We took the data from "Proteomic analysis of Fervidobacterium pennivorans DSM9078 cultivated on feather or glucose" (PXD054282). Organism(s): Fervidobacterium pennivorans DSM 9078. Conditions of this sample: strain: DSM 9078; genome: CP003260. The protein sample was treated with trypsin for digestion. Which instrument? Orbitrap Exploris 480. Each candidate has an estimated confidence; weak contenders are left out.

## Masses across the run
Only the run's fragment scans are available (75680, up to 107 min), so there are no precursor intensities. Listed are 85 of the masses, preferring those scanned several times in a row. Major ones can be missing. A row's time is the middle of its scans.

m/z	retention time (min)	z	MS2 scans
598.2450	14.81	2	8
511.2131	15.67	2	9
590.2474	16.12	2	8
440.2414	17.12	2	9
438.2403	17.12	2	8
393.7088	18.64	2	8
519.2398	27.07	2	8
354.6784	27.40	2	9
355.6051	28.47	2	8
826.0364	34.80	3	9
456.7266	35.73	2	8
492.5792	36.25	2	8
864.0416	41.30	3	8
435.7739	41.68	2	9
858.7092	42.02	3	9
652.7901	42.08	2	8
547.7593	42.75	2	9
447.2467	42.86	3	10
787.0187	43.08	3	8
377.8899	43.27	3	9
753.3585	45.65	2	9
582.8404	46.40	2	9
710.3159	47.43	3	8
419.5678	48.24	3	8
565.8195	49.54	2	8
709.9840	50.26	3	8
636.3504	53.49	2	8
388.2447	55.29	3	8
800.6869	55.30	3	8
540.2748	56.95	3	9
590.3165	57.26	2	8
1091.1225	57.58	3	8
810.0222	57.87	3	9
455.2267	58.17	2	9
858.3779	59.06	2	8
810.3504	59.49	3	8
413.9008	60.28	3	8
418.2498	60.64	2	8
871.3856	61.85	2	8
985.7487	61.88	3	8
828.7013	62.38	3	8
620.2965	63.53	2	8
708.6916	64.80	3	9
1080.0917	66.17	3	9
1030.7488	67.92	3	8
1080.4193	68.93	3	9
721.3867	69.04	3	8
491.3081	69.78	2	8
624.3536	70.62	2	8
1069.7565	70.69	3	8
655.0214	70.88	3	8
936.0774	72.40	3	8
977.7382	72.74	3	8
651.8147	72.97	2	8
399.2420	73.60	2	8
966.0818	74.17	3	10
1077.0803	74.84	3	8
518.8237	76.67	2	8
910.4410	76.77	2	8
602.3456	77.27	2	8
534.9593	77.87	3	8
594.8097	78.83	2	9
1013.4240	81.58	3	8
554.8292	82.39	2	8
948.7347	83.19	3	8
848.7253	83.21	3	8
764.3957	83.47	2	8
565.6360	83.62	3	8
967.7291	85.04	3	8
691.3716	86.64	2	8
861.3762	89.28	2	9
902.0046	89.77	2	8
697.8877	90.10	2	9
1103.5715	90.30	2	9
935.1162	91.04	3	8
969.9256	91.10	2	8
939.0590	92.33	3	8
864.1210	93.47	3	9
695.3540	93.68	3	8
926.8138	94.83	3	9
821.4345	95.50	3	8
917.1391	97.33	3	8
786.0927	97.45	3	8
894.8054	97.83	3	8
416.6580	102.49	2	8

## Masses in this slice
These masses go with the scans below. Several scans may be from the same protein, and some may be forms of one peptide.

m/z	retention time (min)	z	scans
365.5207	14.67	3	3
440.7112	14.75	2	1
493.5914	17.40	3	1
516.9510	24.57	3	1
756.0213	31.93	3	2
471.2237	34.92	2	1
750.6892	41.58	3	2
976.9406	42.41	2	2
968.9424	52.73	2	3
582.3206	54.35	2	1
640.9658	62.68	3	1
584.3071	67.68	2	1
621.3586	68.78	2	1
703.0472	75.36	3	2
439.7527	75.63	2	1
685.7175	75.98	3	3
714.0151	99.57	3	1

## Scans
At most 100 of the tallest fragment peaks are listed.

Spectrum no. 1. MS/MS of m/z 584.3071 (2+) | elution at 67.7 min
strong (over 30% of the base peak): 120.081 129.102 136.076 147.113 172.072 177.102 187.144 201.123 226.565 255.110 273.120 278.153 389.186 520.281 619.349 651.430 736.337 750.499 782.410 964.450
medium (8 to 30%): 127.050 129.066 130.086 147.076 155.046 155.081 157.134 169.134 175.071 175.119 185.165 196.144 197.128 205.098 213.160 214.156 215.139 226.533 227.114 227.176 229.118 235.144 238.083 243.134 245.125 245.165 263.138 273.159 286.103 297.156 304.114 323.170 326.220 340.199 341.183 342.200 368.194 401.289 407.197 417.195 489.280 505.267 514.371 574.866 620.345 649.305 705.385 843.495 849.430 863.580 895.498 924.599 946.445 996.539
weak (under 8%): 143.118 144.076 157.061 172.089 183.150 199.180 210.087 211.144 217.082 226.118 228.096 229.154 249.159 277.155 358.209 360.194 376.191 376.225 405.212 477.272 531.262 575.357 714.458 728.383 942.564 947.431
Peak labels: 147.113 (y1), 278.153 (y2), 407.197 (y3), 520.281 (y4), 619.349 (y5), 782.410 (y6), 895.498 (y7), 996.539 (y8), 172.072 (b2), 273.120 (b3), 129.102 (y1-H2O), 130.086 (y1-NH3), 389.186 (y3-H2O), 155.046 (b2-NH3), 255.110 (b3-H2O), 368.194 (b4-H2O), 531.262 (b5-H2O), 144.076 (a2), 245.125 (a3), 342.200 (int(VLE)), 376.225 (int(LYV)), 477.272 (int(TLYV)), 505.267 (int(YVLE)), 136.076 (immonium Y)
Best hit: GNTLYVLEMK (near certain)
Source protein: 5'-nucleotidase/2',3'-cyclic phosphodiesterase-like hydrolase (Ferpe_0915, H9UBY3)

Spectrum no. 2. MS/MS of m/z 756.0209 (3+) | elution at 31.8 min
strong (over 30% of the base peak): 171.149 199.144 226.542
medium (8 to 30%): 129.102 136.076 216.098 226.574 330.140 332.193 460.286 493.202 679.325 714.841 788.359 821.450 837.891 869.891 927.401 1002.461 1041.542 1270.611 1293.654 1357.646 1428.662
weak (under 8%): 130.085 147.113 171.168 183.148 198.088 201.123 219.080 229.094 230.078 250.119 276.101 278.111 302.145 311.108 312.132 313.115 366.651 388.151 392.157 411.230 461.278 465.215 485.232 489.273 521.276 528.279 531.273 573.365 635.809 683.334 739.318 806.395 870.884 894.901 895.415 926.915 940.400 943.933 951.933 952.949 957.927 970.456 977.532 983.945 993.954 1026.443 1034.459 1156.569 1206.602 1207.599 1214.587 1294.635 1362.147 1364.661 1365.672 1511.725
Peak labels: 147.113 (y1), 332.193 (y3), 460.286 (y4), 573.365 (y5), 821.450 (y7), 411.230 (y7(2+)), 1041.542 (y9), 521.276 (y9(2+)), 1156.569 (y10), 1270.611 (y12), 635.809 (y12(2+)), 1357.646 (y13), 679.325 (y13(2+)), 1428.662 (y14), 714.841 (y14(2+)), 788.359 (y15(2+)), 869.891 (y16(2+)), 926.915 (y17(2+)), 983.945 (y18(2+)), 1034.459 (y19(2+)), 199.144 (b2), 528.279 (b5), 129.102 (y1-H2O), 130.085 (y1-NH3), 489.273 (y9-CH4SO(2+)), 1511.725 (y15-CH4SO), 837.891 (y16-CH4SO(2+)), 951.933 (y18-CH4SO(2+)), 1002.461 (y19-CH4SO(2+)), 171.149 (a2), 198.088 (int(TN-H2O)), 201.123 (int(VT)), 216.098 (int(TN)), 219.080 (int(M(ox)A)), 229.094 (int(NN)), 230.078 (int(GGD)), 250.119 (int(NY-CO)), 278.111 (int(NY)), 311.108 (int(YM(ox))), 312.132 (int(TNN-H2O)), 330.140 (int(TNN)), 392.157 (int(NNY)), 493.202 (int(TNNY)), 136.076 (immonium Y)
Best hit: VVTNNYM(ox)ASGGDGYTM(ox)LKGQK (near certain)
Source protein: 5'-nucleotidase/2',3'-cyclic phosphodiesterase-like hydrolase (Ferpe_0915, H9UBY3)

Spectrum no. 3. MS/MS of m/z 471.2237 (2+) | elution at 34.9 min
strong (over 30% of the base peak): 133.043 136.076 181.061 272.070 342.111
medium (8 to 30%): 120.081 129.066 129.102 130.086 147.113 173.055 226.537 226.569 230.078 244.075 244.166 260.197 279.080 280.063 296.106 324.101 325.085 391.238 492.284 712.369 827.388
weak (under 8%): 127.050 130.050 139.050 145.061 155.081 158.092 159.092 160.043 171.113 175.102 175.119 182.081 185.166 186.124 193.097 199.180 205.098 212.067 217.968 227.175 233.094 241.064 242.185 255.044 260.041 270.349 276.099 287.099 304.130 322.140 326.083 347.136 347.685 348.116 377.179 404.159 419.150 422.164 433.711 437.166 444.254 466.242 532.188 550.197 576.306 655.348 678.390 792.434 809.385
Peak labels: 147.113 (y1), 260.197 (y2), 391.238 (y3), 492.284 (y4), 655.348 (y5), 712.369 (y6), 827.388 (y7), 230.078 (b3), 287.099 (b4), 129.102 (y1-H2O), 130.086 (y1-NH3), 242.185 (y2-H2O), 347.685 (y6-H2O(2+)), 809.385 (y7-H2O), 433.711 (y8-H2O(2+)), 212.067 (b3-H2O), 304.130 (int(GYT-H2O)), 322.140 (int(GYT)), 437.166 (int(DGYT)), 136.076 (immonium Y)
Best hit: GGDGYTMLK (near certain)
Source protein: 5'-nucleotidase/2',3'-cyclic phosphodiesterase-like hydrolase (Ferpe_0915, H9UBY3)

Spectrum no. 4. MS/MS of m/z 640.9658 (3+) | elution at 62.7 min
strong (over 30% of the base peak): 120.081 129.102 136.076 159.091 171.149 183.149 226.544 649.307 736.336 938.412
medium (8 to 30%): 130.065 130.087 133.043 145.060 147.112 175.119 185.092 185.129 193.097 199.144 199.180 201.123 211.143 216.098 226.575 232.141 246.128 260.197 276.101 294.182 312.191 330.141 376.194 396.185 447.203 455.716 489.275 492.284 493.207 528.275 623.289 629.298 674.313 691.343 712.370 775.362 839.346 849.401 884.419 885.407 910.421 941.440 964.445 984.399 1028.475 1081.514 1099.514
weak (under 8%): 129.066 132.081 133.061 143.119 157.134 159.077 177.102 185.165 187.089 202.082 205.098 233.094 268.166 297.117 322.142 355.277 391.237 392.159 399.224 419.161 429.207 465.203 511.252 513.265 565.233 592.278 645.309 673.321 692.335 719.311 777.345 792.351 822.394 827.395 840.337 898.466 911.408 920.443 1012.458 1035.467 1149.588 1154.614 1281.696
Relative to scan 3, the neutral mass is about 979.44 Da heavier. Recurring here: scan 3's y1, y2, y3, y4, y6 and y7.
Peak labels: 147.112 (y1), 260.197 (y2), 391.237 (y3), 492.284 (y4), 712.370 (y6), 827.395 (y7), 884.419 (y8), 941.440 (y9), 1028.475 (y10), 1099.514 (y11), 911.408 (y17(2+)), 199.144 (b2), 528.275 (b5), 691.343 (b6), 129.102 (y1-H2O), 130.087 (y1-NH3), 1081.514 (y11-H2O), 511.252 (b5-NH3), 673.321 (b6-H2O), 674.313 (b6-NH3), 171.149 (a2), 202.082 (int(SGG)), 216.098 (int(ASG)), 322.142 (int(GYT)), 330.141 (int(TNN)), 392.159 (int(NNY)), 429.207 (int(VTNN)), 493.207 (int(TNNY)), 136.076 (immonium Y)
Best hit: VVTNNYMASGGDGYTMLK (near certain)
Source protein: 5'-nucleotidase/2',3'-cyclic phosphodiesterase-like hydrolase (Ferpe_0915, H9UBY3)

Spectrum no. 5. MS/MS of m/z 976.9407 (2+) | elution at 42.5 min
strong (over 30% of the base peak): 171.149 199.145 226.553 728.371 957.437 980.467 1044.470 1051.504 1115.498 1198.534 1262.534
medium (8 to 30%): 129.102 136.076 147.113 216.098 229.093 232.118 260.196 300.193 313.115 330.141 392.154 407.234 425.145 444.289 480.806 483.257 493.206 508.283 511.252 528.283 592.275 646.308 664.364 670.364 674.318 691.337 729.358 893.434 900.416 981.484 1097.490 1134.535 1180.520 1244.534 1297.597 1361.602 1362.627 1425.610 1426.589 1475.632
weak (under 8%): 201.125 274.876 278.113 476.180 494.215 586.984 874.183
Relative to scan 4, this peptide measures about 31.99 Da heavier. Shared peaks include scan 4's b2, b5, b6, y1 and y2.
Peak labels: 147.113 (y1), 260.196 (y2), 407.234 (y3), 508.283 (y4), 728.371 (y6), 900.416 (y8), 957.437 (y9), 1044.470 (y10), 1115.498 (y11), 1262.534 (y12), 1425.610 (y13), 199.145 (b2), 300.193 (b3), 528.283 (b5), 691.337 (b6), 129.102 (y1-H2O), 664.364 (y6-CH4SO), 893.434 (y9-CH4SO), 980.467 (y10-CH4SO), 1051.504 (y11-CH4SO), 1097.490 (y11-H2O), 1244.534 (y12-H2O), 1361.602 (y13-CH4SO), 511.252 (b5-NH3), 674.318 (b6-NH3), 171.149 (a2), 201.125 (int(VT)), 216.098 (int(TN)), 229.093 (int(NN)), 278.113 (int(NY)), 330.141 (int(TNN)), 493.206 (int(TNNY)), 136.076 (immonium Y)
Best hit: VVTNNYM(ox)ASGGDGYTM(ox)LK (near certain)
Source protein: 5'-nucleotidase/2',3'-cyclic phosphodiesterase-like hydrolase (Ferpe_0915, H9UBY3)

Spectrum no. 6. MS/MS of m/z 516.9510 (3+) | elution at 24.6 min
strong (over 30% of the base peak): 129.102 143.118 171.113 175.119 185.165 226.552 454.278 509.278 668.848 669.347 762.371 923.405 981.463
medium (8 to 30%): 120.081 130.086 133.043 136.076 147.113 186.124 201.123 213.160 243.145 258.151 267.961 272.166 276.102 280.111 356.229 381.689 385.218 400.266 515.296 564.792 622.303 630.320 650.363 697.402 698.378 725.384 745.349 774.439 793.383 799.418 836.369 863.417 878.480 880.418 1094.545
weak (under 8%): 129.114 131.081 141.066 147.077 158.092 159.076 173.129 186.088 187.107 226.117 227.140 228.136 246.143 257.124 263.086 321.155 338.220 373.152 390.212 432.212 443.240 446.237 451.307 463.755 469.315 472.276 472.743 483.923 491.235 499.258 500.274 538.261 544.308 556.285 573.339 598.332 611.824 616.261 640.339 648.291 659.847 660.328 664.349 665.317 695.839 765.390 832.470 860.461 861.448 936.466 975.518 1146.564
Peak labels: 175.119 (y1), 400.266 (y3), 515.296 (y4), 258.151 (y4(2+)), 630.320 (y5), 793.383 (y6), 880.418 (y7), 981.463 (y8), 491.235 (y8(2+)), 1094.545 (y9), 611.824 (y10(2+)), 640.339 (y11(2+)), 668.848 (y12(2+)), 725.384 (y13(2+)), 213.160 (b2), 158.092 (y1-NH3), 659.847 (y12-H2O(2+)), 660.328 (y12-NH3(2+)), 185.165 (a2), 228.136 (int(LGG)), 243.145 (int(GGK)), 356.229 (int(LGGK)), 129.114 (immonium R), 136.076 (immonium Y), 669.347 (y12(2+) 13C)
Best hit: VLGGKITSYDDKPR (near certain)
Source protein: 5'-nucleotidase/2',3'-cyclic phosphodiesterase-like hydrolase (Ferpe_0915, H9UBY3)
Another precursor seems to contribute: RLDNVVYR/2 at m/z 517.79, with 385.218 (b3), 598.332 (b5), 650.363 (y5), 697.402 (b6), 765.390 (y6), 860.461 (b7)

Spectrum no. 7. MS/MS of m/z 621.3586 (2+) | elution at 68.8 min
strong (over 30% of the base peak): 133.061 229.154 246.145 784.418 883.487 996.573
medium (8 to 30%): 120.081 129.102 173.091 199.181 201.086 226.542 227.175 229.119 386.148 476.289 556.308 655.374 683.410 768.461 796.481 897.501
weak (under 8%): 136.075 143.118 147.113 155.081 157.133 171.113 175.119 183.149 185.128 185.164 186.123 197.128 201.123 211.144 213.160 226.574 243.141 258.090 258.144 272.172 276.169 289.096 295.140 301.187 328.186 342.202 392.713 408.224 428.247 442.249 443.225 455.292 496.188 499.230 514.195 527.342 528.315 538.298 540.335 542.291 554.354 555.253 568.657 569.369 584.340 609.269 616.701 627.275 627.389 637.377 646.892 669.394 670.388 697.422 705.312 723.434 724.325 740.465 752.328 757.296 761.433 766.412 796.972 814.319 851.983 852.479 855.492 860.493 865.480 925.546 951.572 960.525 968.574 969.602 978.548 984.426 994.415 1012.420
Peak labels: 133.061 (y1), 246.145 (y2), 201.086 (b2), 443.225 (b5), 556.308 (b6), 655.374 (b7), 784.418 (b8), 392.713 (b8(2+)), 883.487 (b9), 442.249 (b9(2+)), 996.573 (b10), 229.119 (y2-NH3), 342.202 (y3-NH3), 455.292 (y8-H2O(2+)), 538.298 (b6-H2O), 766.412 (b8-H2O), 865.480 (b9-H2O), 173.091 (a2), 528.315 (a6), 855.492 (a9), 968.574 (a10), 185.164 (int(LV-CO)), 186.123 (int(GK)), 199.181 (int(LI-CO)), 213.160 (int(LV)), 227.175 (int(LI)), 328.186 (int(VEV))
Best hit: AEGGKLVEVLIN (near certain)
Source protein: 5'-nucleotidase/2',3'-cyclic phosphodiesterase-like hydrolase (Ferpe_0915, H9UBY3)

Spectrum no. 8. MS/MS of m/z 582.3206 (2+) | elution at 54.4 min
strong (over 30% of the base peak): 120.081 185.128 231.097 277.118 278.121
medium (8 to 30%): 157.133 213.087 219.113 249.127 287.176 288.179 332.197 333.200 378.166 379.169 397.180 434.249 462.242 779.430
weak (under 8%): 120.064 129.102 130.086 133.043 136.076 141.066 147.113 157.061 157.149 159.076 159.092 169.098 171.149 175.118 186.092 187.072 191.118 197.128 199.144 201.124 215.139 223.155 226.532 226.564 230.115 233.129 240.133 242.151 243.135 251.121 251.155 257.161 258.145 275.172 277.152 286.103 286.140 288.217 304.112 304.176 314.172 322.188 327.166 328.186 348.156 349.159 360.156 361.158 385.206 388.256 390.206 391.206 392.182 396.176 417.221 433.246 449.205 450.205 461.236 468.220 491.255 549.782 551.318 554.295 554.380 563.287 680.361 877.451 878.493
Peak labels: 147.113 (y1), 275.172 (y2), 388.256 (y3), 551.318 (y4), 680.361 (y5), 779.430 (y6), 878.493 (y7), 187.072 (b2), 286.140 (b3), 385.206 (b4), 129.102 (y1-H2O), 130.086 (y1-NH3), 257.161 (y2-H2O), 159.076 (a2), 258.145 (a3), 136.076 (immonium Y)
Best hit: ADVVVEYIQK (very likely)
Source protein: 5'-nucleotidase/2',3'-cyclic phosphodiesterase-like hydrolase (Ferpe_0915, H9UBY3)

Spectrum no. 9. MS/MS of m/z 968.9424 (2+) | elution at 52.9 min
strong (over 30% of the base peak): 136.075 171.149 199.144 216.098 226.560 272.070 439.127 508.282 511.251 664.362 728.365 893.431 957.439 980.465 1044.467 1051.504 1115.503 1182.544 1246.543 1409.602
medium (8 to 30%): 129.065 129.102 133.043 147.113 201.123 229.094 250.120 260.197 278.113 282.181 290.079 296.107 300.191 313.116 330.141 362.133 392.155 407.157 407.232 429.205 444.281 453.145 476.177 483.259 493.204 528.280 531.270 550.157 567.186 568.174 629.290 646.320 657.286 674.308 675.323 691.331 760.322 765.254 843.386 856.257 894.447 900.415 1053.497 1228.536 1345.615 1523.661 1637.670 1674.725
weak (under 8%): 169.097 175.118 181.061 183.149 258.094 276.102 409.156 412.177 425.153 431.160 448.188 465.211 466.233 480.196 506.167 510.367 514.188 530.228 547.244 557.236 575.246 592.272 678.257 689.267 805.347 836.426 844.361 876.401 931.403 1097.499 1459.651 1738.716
Compared with scan 5, the neutral mass is about 16.00 Da lighter. Shared peaks include that scan's y2, y3, y4, y6, y8, y9, y10 and y11. Shifted by that mass: that scan's y12 to 1246.543, y13 to 1409.602.
Peak labels: 147.113 (y1), 260.197 (y2), 407.232 (y3), 508.282 (y4), 728.365 (y6), 843.386 (y7), 900.415 (y8), 957.439 (y9), 1044.467 (y10), 1115.503 (y11), 1246.543 (y12), 1409.602 (y13), 1523.661 (y14), 1637.670 (y15), 1738.716 (y16), 199.144 (b2), 300.191 (b3), 528.280 (b5), 691.331 (b6), 893.431 (b8), 980.465 (b9), 129.102 (y1-H2O), 444.281 (y4-CH4SO), 664.362 (y6-CH4SO), 1051.504 (y11-CH4SO), 1097.499 (y11-H2O), 1182.544 (y12-CH4SO), 1228.536 (y12-H2O), 1345.615 (y13-CH4SO), 1459.651 (y14-CH4SO), 282.181 (b3-H2O), 511.251 (b5-NH3), 674.308 (b6-NH3), 805.347 (b7-NH3), 876.401 (b8-NH3), 171.149 (a2), 201.123 (int(VT)), 216.098 (int(TN)), 229.094 (int(NN)), 250.120 (int(NY-CO)), 278.113 (int(NY)), 330.141 (int(TNN)), 392.155 (int(NNY)), 409.156 (int(NYM)), 493.204 (int(TNNY)), 136.075 (immonium Y)
Best hit: VVTNNYMASGGDGYTM(ox)LK (near certain)
Source protein: 5'-nucleotidase/2',3'-cyclic phosphodiesterase-like hydrolase (Ferpe_0915, H9UBY3)

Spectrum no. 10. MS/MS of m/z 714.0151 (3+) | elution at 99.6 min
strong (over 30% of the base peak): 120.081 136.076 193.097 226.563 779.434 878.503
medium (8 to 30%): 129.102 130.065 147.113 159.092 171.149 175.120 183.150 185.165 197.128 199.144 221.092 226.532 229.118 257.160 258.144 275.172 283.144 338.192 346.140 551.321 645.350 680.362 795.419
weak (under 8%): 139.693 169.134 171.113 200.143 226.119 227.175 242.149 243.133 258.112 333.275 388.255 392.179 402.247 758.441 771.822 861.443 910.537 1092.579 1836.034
Compared with scan 8, this peptide measures about 976.40 Da heavier. Recurring here: scan 8's y1, y2, y3, y4, y5, y6 and y7.
Peak labels: 147.113 (y1), 275.172 (y2), 388.255 (y3), 551.321 (y4), 680.362 (y5), 779.434 (y6), 878.503 (y7), 221.092 (b2), 129.102 (y1-H2O), 257.160 (y2-H2O), 258.144 (y2-NH3), 193.097 (a2), 171.149 (int(VV-CO)), 199.144 (int(VV)), 229.118 (int(VE)), 242.149 (int(IQ)), 120.081 (immonium F), 136.076 (immonium Y)
Best hit: GYDTFYVMADVVVEYIQK (near certain)
Source protein: 5'-nucleotidase/2',3'-cyclic phosphodiesterase-like hydrolase (Ferpe_0915, H9UBY3)

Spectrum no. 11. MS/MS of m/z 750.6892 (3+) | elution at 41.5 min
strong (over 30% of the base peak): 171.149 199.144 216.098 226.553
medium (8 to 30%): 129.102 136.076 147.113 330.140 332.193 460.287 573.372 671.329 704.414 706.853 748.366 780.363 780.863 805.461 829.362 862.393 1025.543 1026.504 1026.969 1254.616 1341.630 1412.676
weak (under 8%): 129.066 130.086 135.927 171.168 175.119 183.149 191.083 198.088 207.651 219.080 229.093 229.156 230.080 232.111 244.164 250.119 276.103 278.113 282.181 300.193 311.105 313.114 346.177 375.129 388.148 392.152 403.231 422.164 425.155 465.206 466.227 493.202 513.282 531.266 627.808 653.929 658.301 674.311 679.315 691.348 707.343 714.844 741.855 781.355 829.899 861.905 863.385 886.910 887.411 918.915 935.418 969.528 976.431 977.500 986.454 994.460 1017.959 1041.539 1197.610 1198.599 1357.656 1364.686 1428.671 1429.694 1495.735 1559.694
Against scan 2, this peptide measures about 16.00 Da lighter. The peaks in common include scan 2's b2, y1, y3, y4 and y5. Shifted by that mass, divided by the ion's charge: that scan's y7 to 805.461, y7(2+) to 403.231, y9 to 1025.543, y9(2+) to 513.282, y12 to 1254.616.
Peak labels: 147.113 (y1), 332.193 (y3), 460.287 (y4), 573.372 (y5), 704.414 (y6), 805.461 (y7), 403.231 (y7(2+)), 1025.543 (y9), 513.282 (y9(2+)), 1197.610 (y11), 1254.616 (y12), 627.808 (y12(2+)), 1341.630 (y13), 671.329 (y13(2+)), 1412.676 (y14), 706.853 (y14(2+)), 1559.694 (y15), 780.363 (y15(2+)), 861.905 (y16(2+)), 918.915 (y17(2+)), 199.144 (b2), 300.193 (b3), 691.348 (b6), 129.102 (y1-H2O), 130.086 (y1-NH3), 748.366 (y15-CH4SO(2+)), 829.899 (y16-CH4SO(2+)), 1017.959 (y19-NH3(2+)), 282.181 (b3-H2O), 674.311 (b6-NH3), 171.149 (a2), 191.083 (int(M(ox)A-CO)), 198.088 (int(TN-H2O)), 216.098 (int(TN)), 219.080 (int(M(ox)A)), 229.093 (int(NN)), 250.119 (int(NY-CO)), 278.113 (int(NY)), 311.105 (int(YM(ox))), 330.140 (int(TNN)), 346.177 (int(TML)), 493.202 (int(TNNY)), 136.076 (immonium Y), 780.863 (y15(2+) 13C)
Best hit: VVTNNYM(ox)ASGGDGYTMLKGQK (near certain)
Source protein: 5'-nucleotidase/2',3'-cyclic phosphodiesterase-like hydrolase (Ferpe_0915, H9UBY3)

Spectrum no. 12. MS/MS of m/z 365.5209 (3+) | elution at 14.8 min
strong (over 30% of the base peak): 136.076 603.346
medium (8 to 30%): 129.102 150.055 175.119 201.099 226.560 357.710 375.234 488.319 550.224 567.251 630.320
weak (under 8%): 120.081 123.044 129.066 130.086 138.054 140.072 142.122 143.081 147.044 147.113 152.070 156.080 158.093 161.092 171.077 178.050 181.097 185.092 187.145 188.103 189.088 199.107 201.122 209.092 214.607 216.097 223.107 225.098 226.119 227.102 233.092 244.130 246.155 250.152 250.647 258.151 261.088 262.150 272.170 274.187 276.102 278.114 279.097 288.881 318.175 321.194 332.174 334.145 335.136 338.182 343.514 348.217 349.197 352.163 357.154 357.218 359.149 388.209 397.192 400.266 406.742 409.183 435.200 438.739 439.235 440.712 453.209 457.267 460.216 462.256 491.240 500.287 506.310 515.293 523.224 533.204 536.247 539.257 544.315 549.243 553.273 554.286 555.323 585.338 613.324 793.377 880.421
Relative to scan 6, this peptide measures about 454.29 Da lighter. Shared peaks include scan 6's y1, y3, y4, y4(2+), y5, y6, y7 and y8(2+).
Peak labels: 175.119 (y1), 272.170 (y2), 400.266 (y3), 515.293 (y4), 258.151 (y4(2+)), 630.320 (y5), 793.377 (y6), 397.192 (y6(2+)), 880.421 (y7), 440.712 (y7(2+)), 491.240 (y8(2+)), 158.093 (y1-NH3), 187.145 (a2), 136.076 (immonium Y)
Best hit: ITSYDDKPR (near certain)
Source protein: 5'-nucleotidase/2',3'-cyclic phosphodiesterase-like hydrolase (Ferpe_0915, H9UBY3)

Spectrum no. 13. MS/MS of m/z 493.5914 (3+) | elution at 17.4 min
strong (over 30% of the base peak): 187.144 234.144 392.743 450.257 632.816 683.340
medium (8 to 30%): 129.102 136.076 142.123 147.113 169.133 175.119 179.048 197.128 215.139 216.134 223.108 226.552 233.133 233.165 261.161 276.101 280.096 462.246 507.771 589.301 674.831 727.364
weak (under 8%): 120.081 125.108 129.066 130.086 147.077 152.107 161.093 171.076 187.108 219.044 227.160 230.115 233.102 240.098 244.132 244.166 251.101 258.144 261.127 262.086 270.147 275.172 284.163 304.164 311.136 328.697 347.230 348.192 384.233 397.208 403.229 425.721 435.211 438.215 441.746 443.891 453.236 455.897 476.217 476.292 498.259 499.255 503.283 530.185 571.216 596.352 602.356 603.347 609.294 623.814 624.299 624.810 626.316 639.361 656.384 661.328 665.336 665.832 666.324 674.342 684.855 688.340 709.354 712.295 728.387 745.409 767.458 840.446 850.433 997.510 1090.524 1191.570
Against scan 12, the neutral mass is about 384.21 Da heavier. The peaks in common include that scan's y1. Moved by the same mass, divided by the ion's charge: scan 12's y2 to 656.384 (y5 here), y4(2+) to 450.257 (y7(2+) here), y6(2+) to 589.301 (y9(2+) here), y7(2+) to 632.816 (y10(2+) here), y8(2+) to 683.340 (y11(2+) here).
Peak labels: 175.119 (y1), 304.164 (y2), 403.229 (y3), 656.384 (y5), 328.697 (y5(2+)), 392.743 (y6(2+)), 450.257 (y7(2+)), 507.771 (y8(2+)), 589.301 (y9(2+)), 632.816 (y10(2+)), 683.340 (y11(2+)), 455.897 (y11(3+)), 215.139 (b2), 639.361 (y5-NH3), 767.458 (y6-NH3), 384.233 (y6-NH3(2+)), 441.746 (y7-NH3(2+)), 997.510 (y8-NH3), 499.255 (y8-NH3(2+)), 623.814 (y10-H2O(2+)), 624.299 (y10-NH3(2+)), 674.342 (y11-H2O(2+)), 674.831 (y11-NH3(2+)), 197.128 (b2-H2O), 284.163 (b3-H2O), 187.144 (a2), 223.108 (int(SY-CO)), 251.101 (int(SY)), 136.076 (immonium Y)
Best hit: ITSYDDKPRVER (near certain)
Source protein: 5'-nucleotidase/2',3'-cyclic phosphodiesterase-like hydrolase (Ferpe_0915, H9UBY3)
Another precursor seems to contribute: M(ox)LTQTYSK/2 at m/z 494.24, with 147.113 (y1), 234.144 (y2), 261.127 (b2), 397.208 (y3), 498.259 (y4), 626.316 (y5), 727.364 (y6), 840.446 (y7)

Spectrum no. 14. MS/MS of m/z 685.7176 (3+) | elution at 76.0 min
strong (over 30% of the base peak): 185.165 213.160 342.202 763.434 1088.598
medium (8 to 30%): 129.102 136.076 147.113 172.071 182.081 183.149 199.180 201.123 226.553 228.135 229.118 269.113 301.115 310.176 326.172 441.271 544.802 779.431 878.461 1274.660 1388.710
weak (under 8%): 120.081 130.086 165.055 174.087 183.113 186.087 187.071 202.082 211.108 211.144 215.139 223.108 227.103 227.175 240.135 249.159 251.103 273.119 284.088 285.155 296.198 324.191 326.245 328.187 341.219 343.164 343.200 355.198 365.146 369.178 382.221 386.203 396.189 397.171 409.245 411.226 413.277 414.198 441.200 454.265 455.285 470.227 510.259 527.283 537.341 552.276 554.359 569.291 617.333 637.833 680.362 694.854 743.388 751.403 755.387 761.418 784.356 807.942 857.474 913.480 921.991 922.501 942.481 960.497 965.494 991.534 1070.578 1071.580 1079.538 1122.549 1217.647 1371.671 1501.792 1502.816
Peak labels: 147.113 (y1), 310.176 (y2), 409.245 (y3), 537.341 (y4), 763.434 (y6), 382.221 (y6(2+)), 878.461 (y7), 1088.598 (y9), 544.802 (y9(2+)), 1217.647 (y10), 1274.660 (y11), 637.833 (y11(2+)), 1388.710 (y12), 694.854 (y12(2+)), 1501.792 (y13), 751.403 (y13(2+)), 807.942 (y14(2+)), 857.474 (y15(2+)), 921.991 (y16(2+)), 213.160 (b2), 342.202 (b3), 441.271 (b4), 554.359 (b5), 129.102 (y1-H2O), 130.086 (y1-NH3), 1070.578 (y9-H2O), 1071.580 (y9-NH3), 1371.671 (y12-NH3), 913.480 (y16-NH3(2+)), 324.191 (b3-H2O), 185.165 (a2), 413.277 (a4), 172.071 (int(NG)), 183.149 (int(PI-CO)), 187.071 (int(GE)), 199.180 (int(LI-CO)), 201.123 (int(VE-CO)), 211.108 (int(VE-H2O)), 211.144 (int(PI)), 227.103 (int(EP)), 227.175 (int(LI)), 228.135 (int(IN)), 229.118 (int(VE)), 285.155 (int(ING)), 301.115 (int(NGE)), 326.172 (int(PID)), 326.245 (int(VLI)), 328.187 (int(VEV)), 341.219 (int(LIN)), 355.198 (int(PEK)), 414.198 (int(INGE)), 454.265 (int(PEKV)), 455.285 (int(EVLI)), 470.227 (int(DPEK)), 617.333 (int(PEKVY)), 680.362 (int(PIDPEK)), 136.076 (immonium Y)
Best hit: LVEVLINGEPIDPEKVYK (near certain)
Source protein: 5'-nucleotidase/2',3'-cyclic phosphodiesterase-like hydrolase (Ferpe_0915, H9UBY3)

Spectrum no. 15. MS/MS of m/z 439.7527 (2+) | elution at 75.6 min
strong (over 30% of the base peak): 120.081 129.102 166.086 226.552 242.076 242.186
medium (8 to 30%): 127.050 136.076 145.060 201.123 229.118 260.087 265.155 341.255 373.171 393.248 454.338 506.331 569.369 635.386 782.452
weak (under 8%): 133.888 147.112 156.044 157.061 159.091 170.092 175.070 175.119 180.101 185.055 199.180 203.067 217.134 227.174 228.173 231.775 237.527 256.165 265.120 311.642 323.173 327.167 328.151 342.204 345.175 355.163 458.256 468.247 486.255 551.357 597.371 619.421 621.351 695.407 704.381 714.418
Peak labels: 166.086 (y1), 265.155 (y2), 393.248 (y3), 506.331 (y4), 619.421 (y5), 145.060 (b2), 260.087 (b3), 373.171 (b4), 486.255 (b5), 127.050 (b2-H2O), 242.076 (b3-H2O), 355.163 (b4-H2O), 468.247 (b5-H2O), 695.407 (b7-H2O), 345.175 (a4), 341.255 (int(LKV)), 342.204 (int(DLL)), 454.338 (int(LLKV)), 120.081 (immonium F)
Best hit: GSDLLKVF (near certain)
Source protein: 5'-nucleotidase/2',3'-cyclic phosphodiesterase-like hydrolase (Ferpe_0915, H9UBY3)

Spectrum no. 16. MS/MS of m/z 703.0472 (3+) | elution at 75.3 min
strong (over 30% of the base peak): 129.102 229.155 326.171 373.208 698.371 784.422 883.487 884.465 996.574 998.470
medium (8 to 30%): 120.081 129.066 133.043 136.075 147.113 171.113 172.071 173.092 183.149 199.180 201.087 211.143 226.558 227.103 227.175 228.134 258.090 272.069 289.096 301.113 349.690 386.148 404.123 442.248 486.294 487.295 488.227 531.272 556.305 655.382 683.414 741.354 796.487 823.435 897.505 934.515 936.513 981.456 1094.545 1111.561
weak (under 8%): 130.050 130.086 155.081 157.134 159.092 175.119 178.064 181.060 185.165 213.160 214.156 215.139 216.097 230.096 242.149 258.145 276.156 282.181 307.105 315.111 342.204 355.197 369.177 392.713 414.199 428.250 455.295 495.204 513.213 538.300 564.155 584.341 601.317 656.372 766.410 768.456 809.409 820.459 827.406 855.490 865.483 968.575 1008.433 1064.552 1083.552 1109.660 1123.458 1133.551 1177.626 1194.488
Against scan 7, the neutral mass is about 865.42 Da heavier. Shared peaks include scan 7's b2, b6, b7, b8, b8(2+), b9, b9(2+) and b10. Moved by the same mass: that scan's y1 to 998.470 (y9 here), y2 to 1111.561 (y10 here).
Peak labels: 147.113 (y1), 276.156 (y2), 373.208 (y3), 488.227 (y4), 601.317 (y5), 698.371 (y6), 349.690 (y6(2+)), 827.406 (y7), 998.470 (y9), 1111.561 (y10), 201.087 (b2), 556.305 (b6), 655.382 (b7), 784.422 (b8), 392.713 (b8(2+)), 883.487 (b9), 442.248 (b9(2+)), 996.574 (b10), 1109.660 (b11), 129.102 (y1-H2O), 130.086 (y1-NH3), 258.145 (y2-H2O), 355.197 (y3-H2O), 809.409 (y7-H2O), 981.456 (y9-NH3), 1094.545 (y10-NH3), 538.300 (b6-H2O), 766.410 (b8-H2O), 865.483 (b9-H2O), 173.092 (a2), 855.490 (a9), 968.575 (a10), 172.071 (int(NG)), 183.149 (int(PI-CO)), 185.165 (int(LV-CO)), 199.180 (int(LI-CO)), 211.143 (int(PI)), 213.160 (int(LV)), 227.103 (int(EP)), 227.175 (int(LI)), 228.134 (int(IN)), 301.113 (int(NGE)), 326.171 (int(PID)), 342.204 (int(LVE)), 414.199 (int(INGE))
Best hit: AEGGKLVEVLINGEPIDPEK (near certain)
Source protein: 5'-nucleotidase/2',3'-cyclic phosphodiesterase-like hydrolase (Ferpe_0915, H9UBY3)

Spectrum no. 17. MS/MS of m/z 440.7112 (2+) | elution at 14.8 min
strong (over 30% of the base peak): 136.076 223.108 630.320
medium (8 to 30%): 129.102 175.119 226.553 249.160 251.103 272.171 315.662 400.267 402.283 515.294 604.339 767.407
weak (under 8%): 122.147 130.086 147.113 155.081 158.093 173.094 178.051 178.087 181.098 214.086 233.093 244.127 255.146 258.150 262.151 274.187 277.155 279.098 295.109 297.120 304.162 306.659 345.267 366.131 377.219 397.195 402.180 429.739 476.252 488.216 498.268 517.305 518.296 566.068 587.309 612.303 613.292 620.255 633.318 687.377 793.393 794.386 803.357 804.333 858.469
Compared with scan 12, this peptide measures about 214.13 Da lighter. The peaks in common include that scan's y1, y2, y3, y4, y4(2+), y5, y6 and y6(2+).
Peak labels: 175.119 (y1), 272.171 (y2), 400.267 (y3), 515.294 (y4), 258.150 (y4(2+)), 630.320 (y5), 315.662 (y5(2+)), 793.393 (y6), 397.195 (y6(2+)), 251.103 (b2), 366.131 (b3), 158.093 (y1-NH3), 255.146 (y2-NH3), 498.268 (y4-NH3), 612.303 (y5-H2O), 613.292 (y5-NH3), 306.659 (y5-H2O(2+)), 233.093 (b2-H2O), 223.108 (a2), 244.127 (int(DK)), 279.098 (int(YD)), 136.076 (immonium Y)
Best hit: SYDDKPR (near certain)
Source protein: 5'-nucleotidase/2',3'-cyclic phosphodiesterase-like hydrolase (Ferpe_0915, H9UBY3)

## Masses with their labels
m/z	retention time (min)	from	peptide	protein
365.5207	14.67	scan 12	ITSYDDKPR	5'-nucleotidase/2',3'-cyclic phosphodiesterase-like hydrolase (H9UBY3)
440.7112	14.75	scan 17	SYDDKPR	5'-nucleotidase/2',3'-cyclic phosphodiesterase-like hydrolase (H9UBY3)
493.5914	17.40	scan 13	ITSYDDKPRVER	5'-nucleotidase/2',3'-cyclic phosphodiesterase-like hydrolase (H9UBY3)
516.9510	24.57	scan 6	VLGGKITSYDDKPR	5'-nucleotidase/2',3'-cyclic phosphodiesterase-like hydrolase (H9UBY3)
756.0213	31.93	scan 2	VVTNNYM(ox)ASGGDGYTM(ox)LKGQK	5'-nucleotidase/2',3'-cyclic phosphodiesterase-like hydrolase (H9UBY3)
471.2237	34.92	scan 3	GGDGYTMLK	5'-nucleotidase/2',3'-cyclic phosphodiesterase-like hydrolase (H9UBY3)
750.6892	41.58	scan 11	VVTNNYM(ox)ASGGDGYTMLKGQK	5'-nucleotidase/2',3'-cyclic phosphodiesterase-like hydrolase (H9UBY3)
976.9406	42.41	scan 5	VVTNNYM(ox)ASGGDGYTM(ox)LK	5'-nucleotidase/2',3'-cyclic phosphodiesterase-like hydrolase (H9UBY3)
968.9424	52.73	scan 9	VVTNNYMASGGDGYTM(ox)LK	5'-nucleotidase/2',3'-cyclic phosphodiesterase-like hydrolase (H9UBY3)
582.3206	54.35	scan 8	ADVVVEYIQK	5'-nucleotidase/2',3'-cyclic phosphodiesterase-like hydrolase (H9UBY3)
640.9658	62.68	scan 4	VVTNNYMASGGDGYTMLK	5'-nucleotidase/2',3'-cyclic phosphodiesterase-like hydrolase (H9UBY3)
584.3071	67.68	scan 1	GNTLYVLEMK	5'-nucleotidase/2',3'-cyclic phosphodiesterase-like hydrolase (H9UBY3)
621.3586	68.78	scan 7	AEGGKLVEVLIN	5'-nucleotidase/2',3'-cyclic phosphodiesterase-like hydrolase (H9UBY3)
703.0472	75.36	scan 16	AEGGKLVEVLINGEPIDPEK	5'-nucleotidase/2',3'-cyclic phosphodiesterase-like hydrolase (H9UBY3)
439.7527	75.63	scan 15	GSDLLKVF	5'-nucleotidase/2',3'-cyclic phosphodiesterase-like hydrolase (H9UBY3)
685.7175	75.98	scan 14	LVEVLINGEPIDPEKVYK	5'-nucleotidase/2',3'-cyclic phosphodiesterase-like hydrolase (H9UBY3)
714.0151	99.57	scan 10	GYDTFYVMADVVVEYIQK	5'-nucleotidase/2',3'-cyclic phosphodiesterase-like hydrolase (H9UBY3)

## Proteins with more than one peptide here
- Scans 1, 2, 3, 4, 5, 6, 7, 8, 9, 10, 11, 12, 13, 14, 15, 16 and 17: 14 peptides of 5'-nucleotidase/2',3'-cyclic phosphodiesterase-like hydrolase (Ferpe_0915, H9UBY3). These scans cover residues 389-406 and 429-507 of its 508 residues.